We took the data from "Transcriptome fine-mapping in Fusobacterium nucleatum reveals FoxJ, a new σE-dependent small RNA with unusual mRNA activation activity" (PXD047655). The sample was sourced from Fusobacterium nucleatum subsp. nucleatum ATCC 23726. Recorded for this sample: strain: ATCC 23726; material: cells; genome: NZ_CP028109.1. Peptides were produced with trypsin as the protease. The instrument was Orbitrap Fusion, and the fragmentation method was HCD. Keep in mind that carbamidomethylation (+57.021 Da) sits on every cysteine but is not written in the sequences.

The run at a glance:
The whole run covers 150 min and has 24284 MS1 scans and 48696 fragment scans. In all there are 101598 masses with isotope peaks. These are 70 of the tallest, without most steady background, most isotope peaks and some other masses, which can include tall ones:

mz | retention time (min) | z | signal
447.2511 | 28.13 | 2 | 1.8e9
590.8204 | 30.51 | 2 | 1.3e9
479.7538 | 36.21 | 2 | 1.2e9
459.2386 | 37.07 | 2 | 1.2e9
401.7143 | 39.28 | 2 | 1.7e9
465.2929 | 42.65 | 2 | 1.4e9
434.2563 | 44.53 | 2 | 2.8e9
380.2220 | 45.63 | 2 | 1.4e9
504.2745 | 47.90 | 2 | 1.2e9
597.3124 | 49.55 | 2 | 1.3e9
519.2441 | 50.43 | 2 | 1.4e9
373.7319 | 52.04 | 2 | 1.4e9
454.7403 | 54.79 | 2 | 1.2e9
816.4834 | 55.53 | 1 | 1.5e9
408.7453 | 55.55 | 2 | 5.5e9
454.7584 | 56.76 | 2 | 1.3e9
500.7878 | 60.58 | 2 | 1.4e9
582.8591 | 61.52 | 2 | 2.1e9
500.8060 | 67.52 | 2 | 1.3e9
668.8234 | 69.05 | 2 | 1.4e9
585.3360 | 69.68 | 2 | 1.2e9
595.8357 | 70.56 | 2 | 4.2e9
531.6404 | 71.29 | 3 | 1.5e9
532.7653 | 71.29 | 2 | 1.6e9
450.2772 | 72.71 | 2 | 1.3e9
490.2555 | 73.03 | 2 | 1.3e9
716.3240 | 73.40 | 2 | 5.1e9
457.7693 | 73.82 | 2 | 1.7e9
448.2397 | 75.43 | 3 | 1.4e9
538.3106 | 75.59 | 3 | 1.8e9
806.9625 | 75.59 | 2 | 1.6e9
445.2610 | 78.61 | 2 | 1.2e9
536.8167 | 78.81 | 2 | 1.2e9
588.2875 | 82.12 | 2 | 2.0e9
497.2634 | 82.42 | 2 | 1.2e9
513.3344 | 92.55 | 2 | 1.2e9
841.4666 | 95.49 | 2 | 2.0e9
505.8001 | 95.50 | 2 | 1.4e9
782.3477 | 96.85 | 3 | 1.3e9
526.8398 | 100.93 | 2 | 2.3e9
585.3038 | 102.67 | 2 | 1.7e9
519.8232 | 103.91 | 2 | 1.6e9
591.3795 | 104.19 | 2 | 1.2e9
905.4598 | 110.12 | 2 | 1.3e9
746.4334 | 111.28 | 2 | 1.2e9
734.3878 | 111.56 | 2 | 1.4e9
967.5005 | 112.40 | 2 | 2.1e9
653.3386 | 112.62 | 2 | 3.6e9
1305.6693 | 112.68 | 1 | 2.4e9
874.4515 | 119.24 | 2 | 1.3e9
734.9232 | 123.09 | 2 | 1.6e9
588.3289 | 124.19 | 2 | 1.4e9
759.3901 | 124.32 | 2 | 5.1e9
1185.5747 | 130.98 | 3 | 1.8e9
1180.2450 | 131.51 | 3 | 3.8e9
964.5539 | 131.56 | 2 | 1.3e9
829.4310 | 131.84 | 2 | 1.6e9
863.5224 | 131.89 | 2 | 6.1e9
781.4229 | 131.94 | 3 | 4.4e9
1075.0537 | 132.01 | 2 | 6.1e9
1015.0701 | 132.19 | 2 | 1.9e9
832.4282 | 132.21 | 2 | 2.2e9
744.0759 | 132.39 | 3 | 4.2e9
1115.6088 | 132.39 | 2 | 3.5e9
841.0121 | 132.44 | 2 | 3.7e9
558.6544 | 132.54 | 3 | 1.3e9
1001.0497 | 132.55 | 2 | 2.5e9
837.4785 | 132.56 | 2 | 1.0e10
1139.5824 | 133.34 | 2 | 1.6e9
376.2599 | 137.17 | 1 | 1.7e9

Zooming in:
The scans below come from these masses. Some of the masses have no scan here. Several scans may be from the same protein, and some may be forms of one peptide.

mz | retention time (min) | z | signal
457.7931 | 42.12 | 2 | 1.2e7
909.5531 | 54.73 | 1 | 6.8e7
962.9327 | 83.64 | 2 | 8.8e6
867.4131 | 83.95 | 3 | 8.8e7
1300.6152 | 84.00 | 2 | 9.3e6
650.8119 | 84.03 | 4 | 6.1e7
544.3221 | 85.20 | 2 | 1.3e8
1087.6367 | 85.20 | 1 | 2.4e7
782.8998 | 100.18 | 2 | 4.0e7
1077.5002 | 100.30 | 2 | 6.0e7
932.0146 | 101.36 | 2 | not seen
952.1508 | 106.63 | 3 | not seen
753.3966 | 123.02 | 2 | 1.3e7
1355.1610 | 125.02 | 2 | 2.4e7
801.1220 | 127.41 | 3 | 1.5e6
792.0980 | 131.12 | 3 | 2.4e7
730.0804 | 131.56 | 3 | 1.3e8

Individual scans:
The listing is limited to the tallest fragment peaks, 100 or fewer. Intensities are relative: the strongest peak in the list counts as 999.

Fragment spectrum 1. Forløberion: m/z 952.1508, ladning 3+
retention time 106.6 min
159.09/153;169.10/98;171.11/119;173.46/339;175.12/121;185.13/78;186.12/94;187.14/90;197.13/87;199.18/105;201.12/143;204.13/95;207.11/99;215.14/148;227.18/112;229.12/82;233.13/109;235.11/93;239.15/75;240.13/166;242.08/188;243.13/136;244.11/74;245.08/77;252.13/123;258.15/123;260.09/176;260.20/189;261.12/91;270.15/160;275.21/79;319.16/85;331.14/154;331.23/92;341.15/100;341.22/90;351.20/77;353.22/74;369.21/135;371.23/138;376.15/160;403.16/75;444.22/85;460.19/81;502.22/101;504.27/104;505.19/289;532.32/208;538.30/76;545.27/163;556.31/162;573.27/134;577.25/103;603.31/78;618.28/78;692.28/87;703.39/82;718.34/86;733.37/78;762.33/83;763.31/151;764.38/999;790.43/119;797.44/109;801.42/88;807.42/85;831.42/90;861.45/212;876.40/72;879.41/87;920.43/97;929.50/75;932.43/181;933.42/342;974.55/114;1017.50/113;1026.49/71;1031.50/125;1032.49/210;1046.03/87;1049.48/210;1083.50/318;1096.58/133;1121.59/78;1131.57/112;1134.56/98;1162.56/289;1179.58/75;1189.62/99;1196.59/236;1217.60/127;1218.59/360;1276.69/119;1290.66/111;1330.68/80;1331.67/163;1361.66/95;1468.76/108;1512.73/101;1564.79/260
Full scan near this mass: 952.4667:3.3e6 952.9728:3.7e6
Explained peaks:
ion	m/z
y2 +IK	260.20
y4 +DE	504.27
y6 +PY	764.38
y7 +D	879.41
y8 +F	1026.49
y9 +G	1083.50
y10 +L	1196.59
y14	1564.79
b5	556.31
b6 +F	703.39
b8 +GC	920.43
b9 +E	1049.48
b10 +I	1162.56
b11 +K	1290.66
b19++	1046.03
y3-H2O	371.23
b2-H2O	239.15
b2-NH3	240.13
b5-H2O	538.30
b5-NH3++	270.15
b10-NH3++	573.27
a10	1134.56
internal-PATV	369.21
internal-DPY	376.15
internal-CEI	403.16
internal-GCEI	460.19
internal-PYDE	505.19
internal-PYDEI	618.28
Possible sequences:
  KQALDFGCEIKPATVLGFDPYDEIK - near certain
Protein: Pyridine nucleotide-disulfide oxidoreductase (trxB2, D5RD10)

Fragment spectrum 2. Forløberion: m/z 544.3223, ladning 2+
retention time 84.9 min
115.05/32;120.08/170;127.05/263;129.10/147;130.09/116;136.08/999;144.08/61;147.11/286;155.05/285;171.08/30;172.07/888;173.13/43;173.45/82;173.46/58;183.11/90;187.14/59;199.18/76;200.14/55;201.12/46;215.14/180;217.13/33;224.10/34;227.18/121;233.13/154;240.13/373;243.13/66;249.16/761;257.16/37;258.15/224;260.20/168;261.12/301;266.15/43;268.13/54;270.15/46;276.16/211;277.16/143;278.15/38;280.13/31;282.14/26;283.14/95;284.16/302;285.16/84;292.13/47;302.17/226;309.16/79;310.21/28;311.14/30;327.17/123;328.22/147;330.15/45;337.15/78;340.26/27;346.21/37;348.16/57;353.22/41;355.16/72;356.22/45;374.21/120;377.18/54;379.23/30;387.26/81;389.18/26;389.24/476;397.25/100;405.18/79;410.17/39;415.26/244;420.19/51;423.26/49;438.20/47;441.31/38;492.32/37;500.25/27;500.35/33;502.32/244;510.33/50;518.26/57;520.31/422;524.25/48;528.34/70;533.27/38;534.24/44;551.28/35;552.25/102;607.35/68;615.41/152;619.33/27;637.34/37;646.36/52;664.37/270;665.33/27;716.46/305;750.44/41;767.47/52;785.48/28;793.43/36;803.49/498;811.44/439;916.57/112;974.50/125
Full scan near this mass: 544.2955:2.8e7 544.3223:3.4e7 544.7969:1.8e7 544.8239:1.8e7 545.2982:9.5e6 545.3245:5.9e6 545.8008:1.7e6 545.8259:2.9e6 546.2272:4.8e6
Explained peaks:
ion	m/z
y1 +K	147.11
y2 +E	276.16
y3 +L	389.24
y4 +I	502.32
y5 +L	615.41
y6 +T	716.46
y7 +S	803.49
y8 +L	916.57
b2 +GN	172.07
b3 +L	285.16
y1-H2O	129.10
y1-NH3	130.09
y2-H2O	258.15
y7-H2O	785.48
b2-NH3	155.05
b3-NH3	268.13
b4-NH3	355.16
a2	144.08
a3	257.16
internal-LST-H2O	284.16
internal-LST	302.17
internal-TLI-H2O	310.21
internal-TLI	328.22
internal-LIL	340.26
internal-ILE	356.22
internal-LSTL	415.26
internal-TLIL	441.31
Possible sequences:
  GNLSTLILEK - near certain
Protein: Pyridine nucleotide-disulfide oxidoreductase (trxB2, D5RD10)

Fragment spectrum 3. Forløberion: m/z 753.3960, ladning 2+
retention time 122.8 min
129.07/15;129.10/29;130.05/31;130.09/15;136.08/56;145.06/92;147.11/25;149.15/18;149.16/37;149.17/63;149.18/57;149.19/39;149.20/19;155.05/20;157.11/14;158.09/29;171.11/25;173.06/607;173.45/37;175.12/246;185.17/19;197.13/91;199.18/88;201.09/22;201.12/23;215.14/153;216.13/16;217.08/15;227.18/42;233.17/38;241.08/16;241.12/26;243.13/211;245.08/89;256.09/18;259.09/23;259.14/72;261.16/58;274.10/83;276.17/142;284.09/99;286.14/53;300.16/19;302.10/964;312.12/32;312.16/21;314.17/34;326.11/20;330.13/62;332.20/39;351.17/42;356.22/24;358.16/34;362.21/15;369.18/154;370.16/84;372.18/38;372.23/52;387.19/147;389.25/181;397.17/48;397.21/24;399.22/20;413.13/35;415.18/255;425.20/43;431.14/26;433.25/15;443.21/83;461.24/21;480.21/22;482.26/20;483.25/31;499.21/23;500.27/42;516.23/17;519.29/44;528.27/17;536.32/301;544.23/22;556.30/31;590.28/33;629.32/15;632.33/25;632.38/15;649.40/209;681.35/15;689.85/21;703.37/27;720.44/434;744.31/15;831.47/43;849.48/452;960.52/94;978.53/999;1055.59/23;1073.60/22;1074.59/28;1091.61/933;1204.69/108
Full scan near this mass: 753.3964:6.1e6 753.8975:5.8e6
Explained peaks:
ion	m/z
y1 +R	175.12
y2 +T	276.17
y3 +L	389.25
y4 +F	536.32
y5 +L	649.40
y6 +A	720.44
y7 +E	849.48
y8 +E	978.53
y9 +I	1091.61
y10 +I	1204.69
b2 +GD	173.06
b3 +E	302.10
b4 +I	415.18
b5 +I	528.27
y1-H2O	157.11
y1-NH3	158.09
y2-NH3	259.14
y3-NH3	372.23
y4-NH3	519.29
y5-NH3	632.38
y7-H2O	831.47
y8-H2O	960.52
y9-H2O	1073.60
y9-NH3	1074.59
b2-H2O	155.05
b3-H2O	284.09
b4-H2O	397.17
a2	145.06
a3	274.10
a4	387.19
a5	500.27
internal-LT-H2O	197.13
internal-II-CO	199.18
internal-EA	201.09
internal-LT	215.14
internal-DE-CO	217.08
internal-II	227.18
internal-LF-CO	233.17
internal-EE-H2O	241.08
internal-EI	243.13
internal-DE	245.08
internal-EE	259.09
internal-LF	261.16
internal-EEA-H2O	312.12
internal-EAL	314.17
internal-EEA	330.13
internal-ALF	332.20
internal-EII	356.22
internal-DEI	358.16
internal-FLT	362.21
internal-IEE	372.18
internal-IEEA	443.21
internal-EALF	461.24
Possible sequences:
  GDEIIEEALFLTR - near certain
Protein: Pyridine nucleotide-disulfide oxidoreductase (trxB2, D5RD10)

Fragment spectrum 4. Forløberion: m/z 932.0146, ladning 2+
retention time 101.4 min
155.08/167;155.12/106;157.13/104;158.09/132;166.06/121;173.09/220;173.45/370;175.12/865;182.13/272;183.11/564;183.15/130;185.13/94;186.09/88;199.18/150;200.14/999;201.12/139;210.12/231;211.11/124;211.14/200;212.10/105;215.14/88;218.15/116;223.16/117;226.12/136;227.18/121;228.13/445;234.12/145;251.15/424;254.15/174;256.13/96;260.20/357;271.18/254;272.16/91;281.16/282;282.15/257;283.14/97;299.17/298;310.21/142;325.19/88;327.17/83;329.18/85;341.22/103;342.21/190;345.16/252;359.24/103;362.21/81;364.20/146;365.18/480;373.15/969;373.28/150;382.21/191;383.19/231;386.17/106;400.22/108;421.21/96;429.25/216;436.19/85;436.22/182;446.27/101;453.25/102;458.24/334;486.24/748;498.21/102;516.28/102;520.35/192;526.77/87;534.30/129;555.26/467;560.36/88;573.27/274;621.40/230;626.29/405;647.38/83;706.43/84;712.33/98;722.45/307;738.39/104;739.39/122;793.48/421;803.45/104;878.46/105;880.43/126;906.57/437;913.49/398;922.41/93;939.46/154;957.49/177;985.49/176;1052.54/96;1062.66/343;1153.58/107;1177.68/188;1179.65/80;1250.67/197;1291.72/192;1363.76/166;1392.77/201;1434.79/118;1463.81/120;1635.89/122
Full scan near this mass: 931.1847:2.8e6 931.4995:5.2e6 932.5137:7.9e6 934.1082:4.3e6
Explained peaks:
ion	m/z
y2 +LK	260.20
y3 +I	373.28
y4 +F	520.35
y5 +T	621.40
y6 +T	722.45
y7 +A	793.48
y8 +I	906.57
y10 +GV	1062.66
y11 +D	1177.68
y12 +N	1291.72
y13 +T	1392.77
y14 +A	1463.81
y16 +AT	1635.89
b2 +QV	228.13
b3 +A	299.17
b4 +T	400.22
b2-H2O	210.12
b2-NH3	211.11
b3-H2O	281.16
b3-NH3	282.15
b4-H2O	382.21
b4-NH3	383.19
b5-H2O	453.25
b10-H2O	939.46
b11-H2O	1052.54
a2	200.14
a3	271.18
internal-VAT-H2O	254.15
internal-VAT	272.16
internal-GVIA	341.22
internal-TFI	362.21
internal-NDGV	386.17
internal-ATTF	421.21
Possible sequences:
  QVATATNDGVIATTFILK - near certain
Protein: Pyridine nucleotide-disulfide oxidoreductase (trxB2, D5RD10)

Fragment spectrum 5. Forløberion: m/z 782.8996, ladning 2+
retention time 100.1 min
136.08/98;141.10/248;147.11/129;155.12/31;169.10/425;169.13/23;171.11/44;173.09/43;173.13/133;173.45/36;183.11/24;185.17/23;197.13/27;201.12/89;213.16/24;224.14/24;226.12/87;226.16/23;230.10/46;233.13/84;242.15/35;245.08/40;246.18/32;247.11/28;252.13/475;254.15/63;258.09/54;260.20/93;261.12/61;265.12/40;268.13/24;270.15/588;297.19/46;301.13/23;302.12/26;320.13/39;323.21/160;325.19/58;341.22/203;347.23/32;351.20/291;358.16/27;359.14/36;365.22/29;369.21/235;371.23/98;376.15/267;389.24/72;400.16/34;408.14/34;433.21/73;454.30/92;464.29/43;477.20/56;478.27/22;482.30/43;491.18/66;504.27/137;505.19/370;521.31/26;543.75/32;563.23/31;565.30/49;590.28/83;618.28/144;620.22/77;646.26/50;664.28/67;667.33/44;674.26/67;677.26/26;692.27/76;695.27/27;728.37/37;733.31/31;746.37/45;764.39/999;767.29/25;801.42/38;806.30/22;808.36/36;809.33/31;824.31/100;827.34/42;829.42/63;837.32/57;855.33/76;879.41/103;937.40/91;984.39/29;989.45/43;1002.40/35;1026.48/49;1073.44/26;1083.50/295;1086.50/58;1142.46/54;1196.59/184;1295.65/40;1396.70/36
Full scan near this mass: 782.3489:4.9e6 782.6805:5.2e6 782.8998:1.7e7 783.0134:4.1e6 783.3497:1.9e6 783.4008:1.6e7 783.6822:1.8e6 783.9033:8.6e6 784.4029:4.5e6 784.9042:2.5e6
Compared with scan 1, the neutral mass is about 1289.65 Da lighter. Recurring here: scan 1's y2, y4, y6, y7, y8, y9 and y10.
Explained peaks:
ion	m/z
y1 +K	147.11
y2 +I	260.20
y3 +E	389.24
y4 +D	504.27
y5 +Y	667.33
y6 +P	764.39
y7 +D	879.41
y8 +F	1026.48
y9 +G	1083.50
y10 +L	1196.59
y11 +V	1295.65
y12 +T	1396.70
b2 +PA	169.10
b3 +T	270.15
b4 +V	369.21
b5 +L	482.30
b8 +GFD	801.42
y3-H2O	371.23
y6-H2O	746.37
y10-NH3++	590.28
b3-H2O	252.13
b4-H2O	351.20
b5-H2O	464.29
b6-H2O	521.31
a2	141.10
a3	242.15
a4	341.22
a5	454.30
internal-LG	171.11
internal-AT	173.09
internal-TV-CO	173.13
internal-TV-H2O	183.11
internal-VL-CO	185.17
internal-TV	201.12
internal-VL	213.16
internal-PY-CO	233.13
internal-DE	245.08
internal-PY	261.12
internal-GFD	320.13
internal-DEI	358.16
internal-DPY	376.15
internal-YDE	408.14
internal-LGFD	433.21
internal-DPYD	491.18
internal-PYDE	505.19
internal-PYDEI	618.28
immonium Y	136.08
Possible sequences:
  PATVLGFDPYDEIK - near certain
Protein: Pyridine nucleotide-disulfide oxidoreductase (trxB2, D5RD10)

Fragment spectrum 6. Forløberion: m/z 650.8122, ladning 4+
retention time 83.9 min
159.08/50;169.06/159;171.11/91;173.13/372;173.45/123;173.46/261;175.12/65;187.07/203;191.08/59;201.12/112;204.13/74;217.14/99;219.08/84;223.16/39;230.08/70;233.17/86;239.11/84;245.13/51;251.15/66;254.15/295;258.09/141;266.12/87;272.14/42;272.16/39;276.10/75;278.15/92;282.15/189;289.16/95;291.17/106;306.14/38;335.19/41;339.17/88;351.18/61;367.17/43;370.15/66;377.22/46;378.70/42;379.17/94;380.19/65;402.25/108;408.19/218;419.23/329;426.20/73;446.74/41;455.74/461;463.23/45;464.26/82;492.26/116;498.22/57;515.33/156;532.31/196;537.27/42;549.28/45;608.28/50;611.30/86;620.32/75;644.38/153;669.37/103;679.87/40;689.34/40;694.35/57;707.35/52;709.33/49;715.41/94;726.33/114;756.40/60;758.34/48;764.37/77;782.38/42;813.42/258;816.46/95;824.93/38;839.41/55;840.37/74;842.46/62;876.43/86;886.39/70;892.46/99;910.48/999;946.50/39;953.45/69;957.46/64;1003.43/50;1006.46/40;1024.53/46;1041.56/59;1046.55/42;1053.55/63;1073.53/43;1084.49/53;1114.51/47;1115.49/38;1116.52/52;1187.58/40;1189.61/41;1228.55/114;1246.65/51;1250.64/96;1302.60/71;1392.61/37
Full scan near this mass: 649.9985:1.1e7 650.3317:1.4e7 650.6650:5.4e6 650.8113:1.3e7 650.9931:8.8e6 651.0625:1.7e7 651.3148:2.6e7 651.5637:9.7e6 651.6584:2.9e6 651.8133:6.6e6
Explained peaks:
ion	m/z
y2 +GK	204.13
y3 +S	291.17
y5 +GA	419.23
y6 +I	532.31
y7 +H	669.37
y7++	335.19
y8 +S	756.40
y8++	378.70
y9 +G	813.42
y10 +P	910.48
y10++	455.74
y11 +Y	1073.53
y11++	537.27
y12 +N	1187.58
y13 +D	1302.60
b2 +EG	187.07
y10-H2O	892.46
y10-H2O++	446.74
b2-H2O	169.06
b3-H2O	282.15
b4-H2O	339.17
b5-H2O	426.20
a2	159.08
a3	272.16
internal-GSM-H2O	258.09
internal-GSM	276.10
internal-THQ	367.17
internal-MTH	370.15
internal-PGSH	379.17
internal-PGSHI	492.26
internal-MTHQ	498.22
internal-PGSHIG	549.28
Possible sequences:
  EGIGSMIMTHQIDNYPGSHIGASGK - near certain
Protein: Pyridine nucleotide-disulfide oxidoreductase (trxB2, D5RD10)
Probably mixed in: SLYEAHGFTETAELINR [z=3] - y1 175.12, b2 201.12, y2 289.16, y3 402.25, y4 515.33, y5 644.38, y6 715.41, y7 816.46, b9 1006.46, y9 1046.55, y11 1250.64

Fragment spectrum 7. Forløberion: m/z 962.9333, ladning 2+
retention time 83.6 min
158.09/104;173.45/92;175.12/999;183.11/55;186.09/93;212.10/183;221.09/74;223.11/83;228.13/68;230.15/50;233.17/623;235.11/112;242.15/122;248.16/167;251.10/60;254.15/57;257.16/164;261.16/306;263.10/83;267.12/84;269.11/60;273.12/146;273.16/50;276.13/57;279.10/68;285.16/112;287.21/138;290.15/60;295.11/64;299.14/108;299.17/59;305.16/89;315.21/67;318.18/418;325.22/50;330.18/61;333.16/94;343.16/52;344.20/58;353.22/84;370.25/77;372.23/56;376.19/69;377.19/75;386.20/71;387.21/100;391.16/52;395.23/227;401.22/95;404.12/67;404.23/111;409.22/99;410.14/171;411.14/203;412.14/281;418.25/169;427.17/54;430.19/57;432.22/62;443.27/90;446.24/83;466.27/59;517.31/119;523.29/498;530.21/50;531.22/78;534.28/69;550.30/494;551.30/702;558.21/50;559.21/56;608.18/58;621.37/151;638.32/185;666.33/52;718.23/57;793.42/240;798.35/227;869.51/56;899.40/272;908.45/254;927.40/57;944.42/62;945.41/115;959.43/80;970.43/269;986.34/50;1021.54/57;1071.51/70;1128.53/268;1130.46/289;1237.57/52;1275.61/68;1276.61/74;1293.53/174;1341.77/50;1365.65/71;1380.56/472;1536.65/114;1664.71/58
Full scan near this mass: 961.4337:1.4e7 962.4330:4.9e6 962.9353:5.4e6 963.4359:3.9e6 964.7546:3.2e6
Explained peaks:
ion	m/z
y2 +TK	248.16
y3 +F	395.23
y4 +A	466.27
y5 +G	523.29
y6 +D	638.32
y7 +C	798.35
y8 +T	899.40
y9 +A	970.43
y10 +C	1130.46
y11 +Y	1293.53
y12 +S	1380.56
y14 +GV	1536.65
y16 +GA	1664.71
b2 +FL	261.16
b3 +G	318.18
b5 +AG	446.24
y2-H2O	230.15
a2	233.17
a5	418.25
internal-GAG	186.09
internal-AGV	228.13
internal-LGA	242.15
internal-GAF	276.13
internal-GAGV	285.16
internal-LGAG	299.17
internal-DGAF	391.16
internal-CDGA	404.12
Possible sequences:
  FLGAGVSYCATCDGAFTK - near certain
Protein: Pyridine nucleotide-disulfide oxidoreductase (trxB2, D5RD10)

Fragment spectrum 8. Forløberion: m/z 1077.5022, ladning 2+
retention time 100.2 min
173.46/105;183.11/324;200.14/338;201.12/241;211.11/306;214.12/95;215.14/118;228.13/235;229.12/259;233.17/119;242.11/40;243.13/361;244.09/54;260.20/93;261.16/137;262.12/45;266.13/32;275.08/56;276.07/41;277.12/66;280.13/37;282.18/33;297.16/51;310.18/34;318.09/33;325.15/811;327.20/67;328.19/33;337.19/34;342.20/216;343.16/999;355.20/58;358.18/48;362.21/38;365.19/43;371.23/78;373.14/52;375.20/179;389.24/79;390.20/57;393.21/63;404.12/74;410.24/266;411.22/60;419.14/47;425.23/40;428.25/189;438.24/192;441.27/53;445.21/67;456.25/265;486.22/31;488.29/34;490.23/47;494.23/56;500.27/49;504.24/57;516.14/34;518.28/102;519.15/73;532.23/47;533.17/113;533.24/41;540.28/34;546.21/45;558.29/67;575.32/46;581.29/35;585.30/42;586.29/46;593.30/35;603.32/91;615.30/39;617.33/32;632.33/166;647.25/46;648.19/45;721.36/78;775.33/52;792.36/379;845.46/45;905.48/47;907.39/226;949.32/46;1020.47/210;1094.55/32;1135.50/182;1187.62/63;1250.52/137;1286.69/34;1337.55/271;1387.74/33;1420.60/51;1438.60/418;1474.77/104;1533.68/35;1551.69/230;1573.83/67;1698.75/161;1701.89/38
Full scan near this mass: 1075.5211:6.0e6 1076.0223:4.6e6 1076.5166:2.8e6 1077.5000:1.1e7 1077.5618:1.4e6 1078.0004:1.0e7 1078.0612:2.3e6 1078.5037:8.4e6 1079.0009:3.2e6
Explained peaks:
ion	m/z
y2 +LK	260.20
y3 +E	389.24
y4 +E	518.28
y5 +N	632.33
y6 +C	792.36
y7 +D	907.39
y8 +L	1020.47
y9 +D	1135.50
y10 +D	1250.52
y11 +S	1337.55
y12 +T	1438.60
y13 +L	1551.69
y14 +F	1698.75
b2 +EV	229.12
b3 +N	343.16
b4 +I	456.25
b5 +F	603.32
y3-H2O	371.23
y4-H2O	500.27
y5-NH3	615.30
y6-NH3	775.33
y12-H2O	1420.60
y13-H2O	1533.68
b2-H2O	211.11
b3-H2O	325.15
b4-H2O	438.24
b5-H2O	585.30
b5-NH3	586.29
a2	201.12
a4	428.25
a5	575.32
internal-NI-CO	200.14
internal-VN	214.12
internal-LT	215.14
internal-NI	228.13
internal-IF-CO	233.17
internal-EL	243.13
internal-NE	244.09
internal-IF	261.16
internal-CN	275.08
internal-DC	276.07
internal-SDD	318.09
internal-VNI	327.20
internal-FLT	362.21
internal-NEE	373.14
internal-NIF	375.20
internal-CNE	404.12
internal-TSDD	419.14
internal-NEEL	486.22
internal-NIFL	488.29
internal-DCNE	519.15
internal-CNEE	533.17
Possible sequences:
  EVNIFLTSDDLDCNEELK - near certain
Protein: Pyridine nucleotide-disulfide oxidoreductase (trxB2, D5RD10)
Probably mixed in: FPAHQVSTVLNDVTWQVGR [z=2] - b5 581.29, y7 845.46, y10 1187.62, y11 1286.69, y12 1387.74, y13 1474.77, y14 1573.83, y15 1701.89

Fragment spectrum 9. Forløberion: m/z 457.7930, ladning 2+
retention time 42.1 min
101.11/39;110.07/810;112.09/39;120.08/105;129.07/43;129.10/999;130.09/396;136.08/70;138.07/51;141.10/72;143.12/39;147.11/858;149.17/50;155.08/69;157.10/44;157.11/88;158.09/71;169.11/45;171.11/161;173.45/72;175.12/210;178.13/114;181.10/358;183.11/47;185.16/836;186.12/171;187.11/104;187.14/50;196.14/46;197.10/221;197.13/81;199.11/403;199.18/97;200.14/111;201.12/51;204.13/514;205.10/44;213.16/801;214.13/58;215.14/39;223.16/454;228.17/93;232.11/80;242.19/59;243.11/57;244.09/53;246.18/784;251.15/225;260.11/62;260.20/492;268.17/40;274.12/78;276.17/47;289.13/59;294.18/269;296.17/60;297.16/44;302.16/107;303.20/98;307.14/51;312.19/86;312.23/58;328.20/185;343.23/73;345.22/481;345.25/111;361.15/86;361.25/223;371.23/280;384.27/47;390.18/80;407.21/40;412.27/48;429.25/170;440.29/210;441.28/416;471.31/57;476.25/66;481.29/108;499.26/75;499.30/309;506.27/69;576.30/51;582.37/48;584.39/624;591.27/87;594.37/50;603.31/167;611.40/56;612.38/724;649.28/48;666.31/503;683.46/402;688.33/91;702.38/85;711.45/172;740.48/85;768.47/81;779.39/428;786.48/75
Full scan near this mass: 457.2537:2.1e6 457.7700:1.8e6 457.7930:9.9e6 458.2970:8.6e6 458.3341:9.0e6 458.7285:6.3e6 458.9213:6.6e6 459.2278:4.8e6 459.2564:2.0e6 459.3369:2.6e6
Explained peaks:
ion	m/z
y1 +K	147.11
y2 +G	204.13
y3 +V	303.20
b2 +GR	214.13
b4 +VV	412.27
b5 +S	499.30
b6 +L	612.38
b7 +V	711.45
b8 +G	768.47
y1-H2O	129.10
y1-NH3	130.09
y2-H2O	186.12
y2-NH3	187.11
b2-NH3	197.10
b3-NH3	296.17
b5-H2O	481.29
b6-H2O	594.37
a4	384.27
a5	471.31
a6	584.39
a7	683.46
a8	740.48
immonium K	101.11
immonium R-NH3	112.09
Possible sequences:
  GRVVSLVGK - near certain
Protein: Pyridine nucleotide-disulfide oxidoreductase (trxB2, D5RD10)

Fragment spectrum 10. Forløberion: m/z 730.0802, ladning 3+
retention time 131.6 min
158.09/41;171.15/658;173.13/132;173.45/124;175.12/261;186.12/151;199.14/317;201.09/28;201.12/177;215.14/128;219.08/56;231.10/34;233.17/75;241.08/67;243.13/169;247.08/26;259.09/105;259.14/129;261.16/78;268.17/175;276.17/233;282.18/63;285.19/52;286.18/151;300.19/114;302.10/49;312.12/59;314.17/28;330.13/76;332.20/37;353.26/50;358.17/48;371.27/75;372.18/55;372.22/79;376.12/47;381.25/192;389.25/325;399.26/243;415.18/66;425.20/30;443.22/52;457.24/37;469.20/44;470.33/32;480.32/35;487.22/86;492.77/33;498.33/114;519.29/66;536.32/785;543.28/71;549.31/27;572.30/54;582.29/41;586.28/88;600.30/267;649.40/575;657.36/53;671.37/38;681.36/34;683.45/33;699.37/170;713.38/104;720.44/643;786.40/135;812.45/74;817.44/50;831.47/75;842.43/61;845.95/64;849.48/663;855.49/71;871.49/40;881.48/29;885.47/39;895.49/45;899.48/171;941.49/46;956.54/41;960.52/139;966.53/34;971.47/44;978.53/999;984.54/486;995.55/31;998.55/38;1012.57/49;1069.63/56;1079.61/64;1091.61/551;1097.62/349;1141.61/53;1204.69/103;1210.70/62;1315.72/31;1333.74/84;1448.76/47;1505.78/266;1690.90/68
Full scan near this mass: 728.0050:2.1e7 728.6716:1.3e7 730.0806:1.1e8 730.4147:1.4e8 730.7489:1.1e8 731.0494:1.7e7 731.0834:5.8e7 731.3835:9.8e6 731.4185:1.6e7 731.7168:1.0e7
Compared with scan 3, the neutral mass is about 682.44 Da heavier. The peaks in common include that scan's y3, y4, y5, y6, y7, y8, y9 and y10. Moved by the same mass: that scan's b2 to 855.49 (b9 here), b3 to 984.54 (b10 here), b4 to 1097.62 (b11 here), b5 to 1210.70 (b12 here).
Explained peaks:
ion	m/z
y1 +R	175.12
y2 +T	276.17
y3 +L	389.25
y4 +F	536.32
y5 +L	649.40
y6 +A	720.44
y7 +E	849.48
y8 +E	978.53
y9 +I	1091.61
y10 +I	1204.69
y11 +E	1333.74
y12 +D	1448.76
y13 +G	1505.78
y14++ +K	817.44
y15 +G	1690.90
y15++	845.95
y16++ +V	895.49
y18++ +SL	995.55
b2 +VV	199.14
b3 +S	286.18
b4 +L	399.26
b5 +V	498.33
b7 +GK	683.45
b9 +GD	855.49
b10 +E	984.54
b10++	492.77
b11 +I	1097.62
b11++	549.31
b12 +I	1210.70
y1-NH3	158.09
y2-NH3	259.14
y3-NH3	372.22
y3-H2O++	186.12
y4-NH3	519.29
y7-H2O	831.47
y8-H2O	960.52
y11-H2O	1315.72
b3-H2O	268.17
b4-H2O	381.25
b5-H2O	480.32
b10-H2O	966.53
b11-H2O	1079.61
b19-H2O++	998.55
a2	171.15
a4	371.27
a5	470.33
a10	956.54
a11	1069.63
internal-SL-CO	173.13
internal-EA	201.09
internal-SL	201.12
internal-LT	215.14
internal-EE-CO	231.10
internal-LF-CO	233.17
internal-EE-H2O	241.08
internal-EI	243.13
internal-EE	259.09
internal-LF	261.16
internal-VSL-H2O	282.18
internal-VGK	285.19
internal-VSL	300.19
internal-GDE	302.10
internal-EEA-H2O	312.12
internal-EAL	314.17
internal-EEA	330.13
internal-ALF	332.20
internal-GKGD	358.17
internal-IEE	372.18
internal-GDEI	415.18
internal-IEEA	443.22
Possible sequences:
  VVSLVGKGDEIIEEALFLTR - near certain
Protein: Pyridine nucleotide-disulfide oxidoreductase (trxB2, D5RD10)

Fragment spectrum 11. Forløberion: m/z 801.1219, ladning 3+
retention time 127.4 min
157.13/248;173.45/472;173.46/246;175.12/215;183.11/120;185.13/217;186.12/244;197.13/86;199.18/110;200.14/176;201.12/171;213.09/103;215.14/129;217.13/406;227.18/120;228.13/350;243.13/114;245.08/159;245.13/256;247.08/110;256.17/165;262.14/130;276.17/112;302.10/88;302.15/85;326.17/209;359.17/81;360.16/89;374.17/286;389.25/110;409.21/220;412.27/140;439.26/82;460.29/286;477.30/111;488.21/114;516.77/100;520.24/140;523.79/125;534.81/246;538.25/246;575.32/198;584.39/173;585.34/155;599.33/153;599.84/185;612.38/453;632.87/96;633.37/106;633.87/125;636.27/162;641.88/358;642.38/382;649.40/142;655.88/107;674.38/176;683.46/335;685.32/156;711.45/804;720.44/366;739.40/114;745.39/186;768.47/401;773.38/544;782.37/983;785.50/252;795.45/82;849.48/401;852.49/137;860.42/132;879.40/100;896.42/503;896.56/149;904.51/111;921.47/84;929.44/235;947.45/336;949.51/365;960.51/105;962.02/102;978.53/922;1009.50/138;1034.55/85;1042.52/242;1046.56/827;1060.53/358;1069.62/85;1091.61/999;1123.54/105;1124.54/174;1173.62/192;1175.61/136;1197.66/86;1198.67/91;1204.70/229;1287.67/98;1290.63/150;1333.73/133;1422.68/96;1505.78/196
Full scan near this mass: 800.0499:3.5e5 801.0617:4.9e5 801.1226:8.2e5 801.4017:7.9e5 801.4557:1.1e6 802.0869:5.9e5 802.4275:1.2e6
Compared with scan 10, this peptide measures about 213.13 Da heavier. The peaks in common include scan 10's y5, y6, y7, y8, y9, y10, y11 and y13. Shifted by that mass: that scan's b2 to 412.27 (b4 here), b4 to 612.38 (b6 here), b5 to 711.45 (b7 here), b7 to 896.56 (b9 here), b10 to 1197.66 (b12 here).
Explained peaks:
ion	m/z
y1 +R	175.12
y2 +T	276.17
y3 +L	389.25
y5 +LF	649.40
y6 +A	720.44
y7 +E	849.48
y8 +E	978.53
y9 +I	1091.61
y10 +I	1204.70
y11 +E	1333.73
y13 +GD	1505.78
b4	412.27
b6 +SL	612.38
b7 +V	711.45
b8 +G	768.47
b9 +K	896.56
b10++ +G	477.30
b11++ +D	534.81
b12 +E	1197.66
b12++	599.33
b13++ +I	655.88
y3-H2O++	186.12
y8-H2O	960.51
a6	584.39
a7	683.46
precursor-NH3+++	795.45
internal-GDE	302.10
b12++ isotope	599.84
b12 isotope	1198.67
Possible sequences:
  GRVVSLVGKGDEIIEEALFLTR - near certain
Protein: Pyridine nucleotide-disulfide oxidoreductase (trxB2, D5RD10)

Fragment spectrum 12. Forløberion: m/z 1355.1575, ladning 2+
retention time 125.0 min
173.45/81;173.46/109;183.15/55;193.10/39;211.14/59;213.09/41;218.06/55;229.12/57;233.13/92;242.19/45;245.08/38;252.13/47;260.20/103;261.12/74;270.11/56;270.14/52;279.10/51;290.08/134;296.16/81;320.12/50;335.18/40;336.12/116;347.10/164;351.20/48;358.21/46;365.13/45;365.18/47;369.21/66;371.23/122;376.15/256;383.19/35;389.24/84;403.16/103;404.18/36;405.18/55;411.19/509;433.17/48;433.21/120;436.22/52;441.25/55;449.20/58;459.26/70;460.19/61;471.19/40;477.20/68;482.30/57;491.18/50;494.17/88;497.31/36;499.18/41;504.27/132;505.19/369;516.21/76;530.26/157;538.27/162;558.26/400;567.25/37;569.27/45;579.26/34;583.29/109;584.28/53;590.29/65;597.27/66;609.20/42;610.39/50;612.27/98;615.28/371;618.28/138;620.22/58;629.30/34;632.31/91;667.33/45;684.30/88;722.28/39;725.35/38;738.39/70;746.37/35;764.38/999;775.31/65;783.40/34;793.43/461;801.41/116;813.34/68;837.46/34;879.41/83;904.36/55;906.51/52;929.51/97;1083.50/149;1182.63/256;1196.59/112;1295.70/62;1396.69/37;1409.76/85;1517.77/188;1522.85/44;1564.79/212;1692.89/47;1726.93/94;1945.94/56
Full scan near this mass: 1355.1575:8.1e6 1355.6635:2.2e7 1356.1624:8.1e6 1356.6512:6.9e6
Compared with scan 1, this peptide measures about 145.13 Da lighter. Shared peaks include that scan's y2, y4, y6, y7, y9, y10 and y14. Moved by the same mass: that scan's b5 to 411.19 (b4 here), b6 to 558.26 (b5 here), b8 to 775.31 (b7 here), b9 to 904.36 (b8 here).
Explained peaks:
ion	m/z
y2 +IK	260.20
y3 +E	389.24
y4 +D	504.27
y5 +Y	667.33
y6 +P	764.38
y7 +D	879.41
y9 +GF	1083.50
y10 +L	1196.59
y14	1564.79
y15 +K	1692.89
b3 +[-17.0265]-QAL	296.16
b4 +D	411.19
b5 +F	558.26
b6 +G	615.28
b7 +C	775.31
b8 +E	904.36
b18	1945.94
y2-H2O	242.19
y3-H2O	371.23
y6-H2O	746.37
b6-H2O	597.27
a4	383.19
a5	530.26
internal-PAT-H2O	252.13
internal-PAT	270.14
internal-DFG	320.12
internal-GCE	347.10
internal-FGC	365.13
internal-PATV	369.21
internal-DPY	376.15
internal-CEI	403.16
internal-LDFG	433.21
internal-GCEI	460.19
internal-PATVL	482.30
internal-DPYD	491.18
internal-FGCE	494.17
internal-PYDE	505.19
internal-PYDEI	618.28
Possible sequences:
  [-17.0265]-QALDFGCEIKPATVLGFDPYDEIK - near certain
Protein: Pyridine nucleotide-disulfide oxidoreductase (trxB2, D5RD10)

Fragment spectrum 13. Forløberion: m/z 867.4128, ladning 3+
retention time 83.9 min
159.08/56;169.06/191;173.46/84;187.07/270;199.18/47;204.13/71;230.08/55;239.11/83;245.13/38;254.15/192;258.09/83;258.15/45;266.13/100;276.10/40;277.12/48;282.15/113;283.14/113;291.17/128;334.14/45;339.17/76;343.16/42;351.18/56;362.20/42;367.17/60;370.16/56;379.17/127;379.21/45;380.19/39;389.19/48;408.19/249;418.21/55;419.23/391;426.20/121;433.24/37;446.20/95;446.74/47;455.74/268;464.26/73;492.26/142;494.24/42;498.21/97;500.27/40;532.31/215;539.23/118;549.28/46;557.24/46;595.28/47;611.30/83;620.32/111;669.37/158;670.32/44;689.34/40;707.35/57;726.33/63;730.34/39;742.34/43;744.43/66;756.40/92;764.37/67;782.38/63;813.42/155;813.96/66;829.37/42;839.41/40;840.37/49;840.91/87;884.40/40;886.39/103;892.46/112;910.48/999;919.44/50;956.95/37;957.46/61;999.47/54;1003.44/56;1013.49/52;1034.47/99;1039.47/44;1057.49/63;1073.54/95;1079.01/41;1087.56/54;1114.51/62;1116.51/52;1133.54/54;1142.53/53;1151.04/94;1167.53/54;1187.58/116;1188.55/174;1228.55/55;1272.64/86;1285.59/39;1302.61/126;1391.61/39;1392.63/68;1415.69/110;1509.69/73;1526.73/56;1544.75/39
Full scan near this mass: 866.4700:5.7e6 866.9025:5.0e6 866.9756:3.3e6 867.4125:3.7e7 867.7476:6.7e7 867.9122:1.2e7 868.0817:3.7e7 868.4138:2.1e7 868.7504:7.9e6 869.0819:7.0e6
The same neutral mass as scan 6, at another charge and at about the same time. Recurring here: that scan's y7, y8, y9, y10, y10++, y11, y12 and y13.
Explained peaks:
ion	m/z
y2 +GK	204.13
y3 +S	291.17
y4 +A	362.20
y5 +G	419.23
y6 +I	532.31
y7 +H	669.37
y8 +S	756.40
y9 +G	813.42
y10 +P	910.48
y10++	455.74
y11 +Y	1073.54
y12 +N	1187.58
y13 +D	1302.61
y14 +I	1415.69
y16++ +HQ	840.91
y18++ +MT	956.95
y19++ +I	1013.49
y20++ +M	1079.01
y22++ +GS	1151.04
b2 +EG	187.07
b10	1057.49
y6-NH3++	258.15
y10-H2O	892.46
y10-H2O++	446.74
y13-NH3	1285.59
y15-NH3	1526.73
y22-NH3++	1142.53
b2-H2O	169.06
b3-H2O	282.15
b4-H2O	339.17
b5-H2O	426.20
b6-H2O	557.24
b7-H2O	670.32
b10-H2O	1039.47
b11-H2O	1167.53
b14-H2O	1509.69
a2	159.08
internal-DN	230.08
internal-TH	239.11
internal-MI	245.13
internal-GSM-H2O	258.09
internal-HQ	266.13
internal-GSM	276.10
internal-IDN	343.16
internal-THQ	367.17
internal-MTH	370.16
internal-PGSH	379.17
internal-HQI	379.21
internal-IGSM	389.19
internal-PGSHI	492.26
internal-HQID	494.24
internal-MTHQ	498.21
internal-PGSHIG	549.28
y18++ isotope	957.46
Possible sequences:
  EGIGSMIMTHQIDNYPGSHIGASGK - near certain
Protein: Pyridine nucleotide-disulfide oxidoreductase (trxB2, D5RD10)

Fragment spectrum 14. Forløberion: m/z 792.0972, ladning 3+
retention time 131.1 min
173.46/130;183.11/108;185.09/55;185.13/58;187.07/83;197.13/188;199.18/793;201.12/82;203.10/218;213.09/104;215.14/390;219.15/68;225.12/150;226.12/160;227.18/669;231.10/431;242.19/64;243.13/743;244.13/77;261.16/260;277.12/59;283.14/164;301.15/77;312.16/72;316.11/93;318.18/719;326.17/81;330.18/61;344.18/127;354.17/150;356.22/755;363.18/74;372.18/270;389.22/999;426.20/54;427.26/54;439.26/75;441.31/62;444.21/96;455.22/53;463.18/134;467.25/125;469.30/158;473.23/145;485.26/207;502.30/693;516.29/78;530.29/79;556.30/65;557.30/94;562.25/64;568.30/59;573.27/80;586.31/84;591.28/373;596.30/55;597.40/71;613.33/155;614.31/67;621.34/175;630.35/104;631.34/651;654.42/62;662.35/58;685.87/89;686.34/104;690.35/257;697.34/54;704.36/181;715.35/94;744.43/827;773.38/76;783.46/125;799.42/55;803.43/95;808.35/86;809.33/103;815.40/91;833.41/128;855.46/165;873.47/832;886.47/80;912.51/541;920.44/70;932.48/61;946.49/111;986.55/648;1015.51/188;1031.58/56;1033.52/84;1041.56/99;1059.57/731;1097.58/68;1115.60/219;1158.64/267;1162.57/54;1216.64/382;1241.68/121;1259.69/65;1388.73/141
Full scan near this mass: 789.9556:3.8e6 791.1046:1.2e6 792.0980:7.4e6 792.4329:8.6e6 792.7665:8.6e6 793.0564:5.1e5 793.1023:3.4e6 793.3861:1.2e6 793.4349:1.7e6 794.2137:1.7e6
Explained peaks:
ion	m/z
y2 +NK	261.16
y3 +G	318.18
y4 +A	389.22
y5 +I	502.30
y6 +E	631.34
y7 +L	744.43
y8 +E	873.47
y9 +L	986.55
y10 +E	1115.60
y11 +T	1216.64
b2 +LL	227.18
b3 +E	356.22
b4 +I	469.30
b5 +K	597.40
b6 +G	654.42
b7 +E	783.46
b8 +E	912.51
b9 +F	1059.57
b9++	530.29
b10 +V	1158.64
b11 +T	1259.69
b11++	630.35
b12 +E	1388.73
y2-NH3	244.13
y3-NH3	301.15
y6-H2O	613.33
y6-NH3	614.31
y8-H2O	855.46
y10-H2O	1097.58
b9-H2O	1041.56
b11-H2O	1241.68
b11-H2O++	621.34
b12-H2O++	685.87
a2	199.18
a4	441.31
a9	1031.58
internal-VT-H2O	183.11
internal-IA	185.13
internal-GE	187.07
internal-VT	201.12
internal-TE-CO	203.10
internal-TE-H2O	213.09
internal-LE-CO	215.14
internal-LE-H2O	225.12
internal-TE	231.10
internal-IK	242.19
internal-LE	243.13
internal-EF	277.12
internal-GEE	316.11
internal-TEL-H2O	326.17
internal-TEL	344.18
internal-ELE-H2O	354.17
internal-ELE	372.18
internal-LEIA	427.26
internal-KGEE	444.21
internal-GEEF	463.18
internal-TELE	473.23
internal-ELEL	485.26
Possible sequences:
  LLEIKGEEFVTELELEIAGNK - near certain
Protein: Pyridine nucleotide-disulfide oxidoreductase (trxB2, D5RD10)

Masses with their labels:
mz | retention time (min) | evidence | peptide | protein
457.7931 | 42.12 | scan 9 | GRVVSLVGK | trxB2
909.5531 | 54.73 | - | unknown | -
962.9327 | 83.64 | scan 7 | FLGAGVSYCATCDGAFTK | trxB2
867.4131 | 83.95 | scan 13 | EGIGSMIMTHQIDNYPGSHIGASGK | trxB2
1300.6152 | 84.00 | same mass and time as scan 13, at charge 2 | EGIGSMIMTHQIDNYPGSHIGASGK | trxB2
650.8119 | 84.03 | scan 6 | EGIGSMIMTHQIDNYPGSHIGASGK | trxB2
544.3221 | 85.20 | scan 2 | GNLSTLILEK | trxB2
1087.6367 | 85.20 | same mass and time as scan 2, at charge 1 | GNLSTLILEK | trxB2
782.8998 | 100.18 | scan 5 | PATVLGFDPYDEIK | trxB2
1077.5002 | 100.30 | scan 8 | EVNIFLTSDDLDCNEELK | trxB2
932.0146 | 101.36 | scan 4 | QVATATNDGVIATTFILK | trxB2
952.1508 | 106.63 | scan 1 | KQALDFGCEIKPATVLGFDPYDEIK | trxB2
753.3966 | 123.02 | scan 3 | GDEIIEEALFLTR | trxB2
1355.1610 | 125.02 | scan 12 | [-17.0265]-QALDFGCEIKPATVLGFDPYDEIK | trxB2
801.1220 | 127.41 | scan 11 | GRVVSLVGKGDEIIEEALFLTR | trxB2
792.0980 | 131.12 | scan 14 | LLEIKGEEFVTELELEIAGNK | trxB2
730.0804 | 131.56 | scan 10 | VVSLVGKGDEIIEEALFLTR | trxB2

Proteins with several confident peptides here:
- Scans 1, 2, 3, 4, 5, 6, 7, 8, 9, 10, 11, 12, 13 and 14: 13 peptides of Pyridine nucleotide-disulfide oxidoreductase (trxB2, D5RD10). These scans cover residues 26-60, 68-92, 126-165, 169-186, 203-223 and 282-299 of its 307 residues.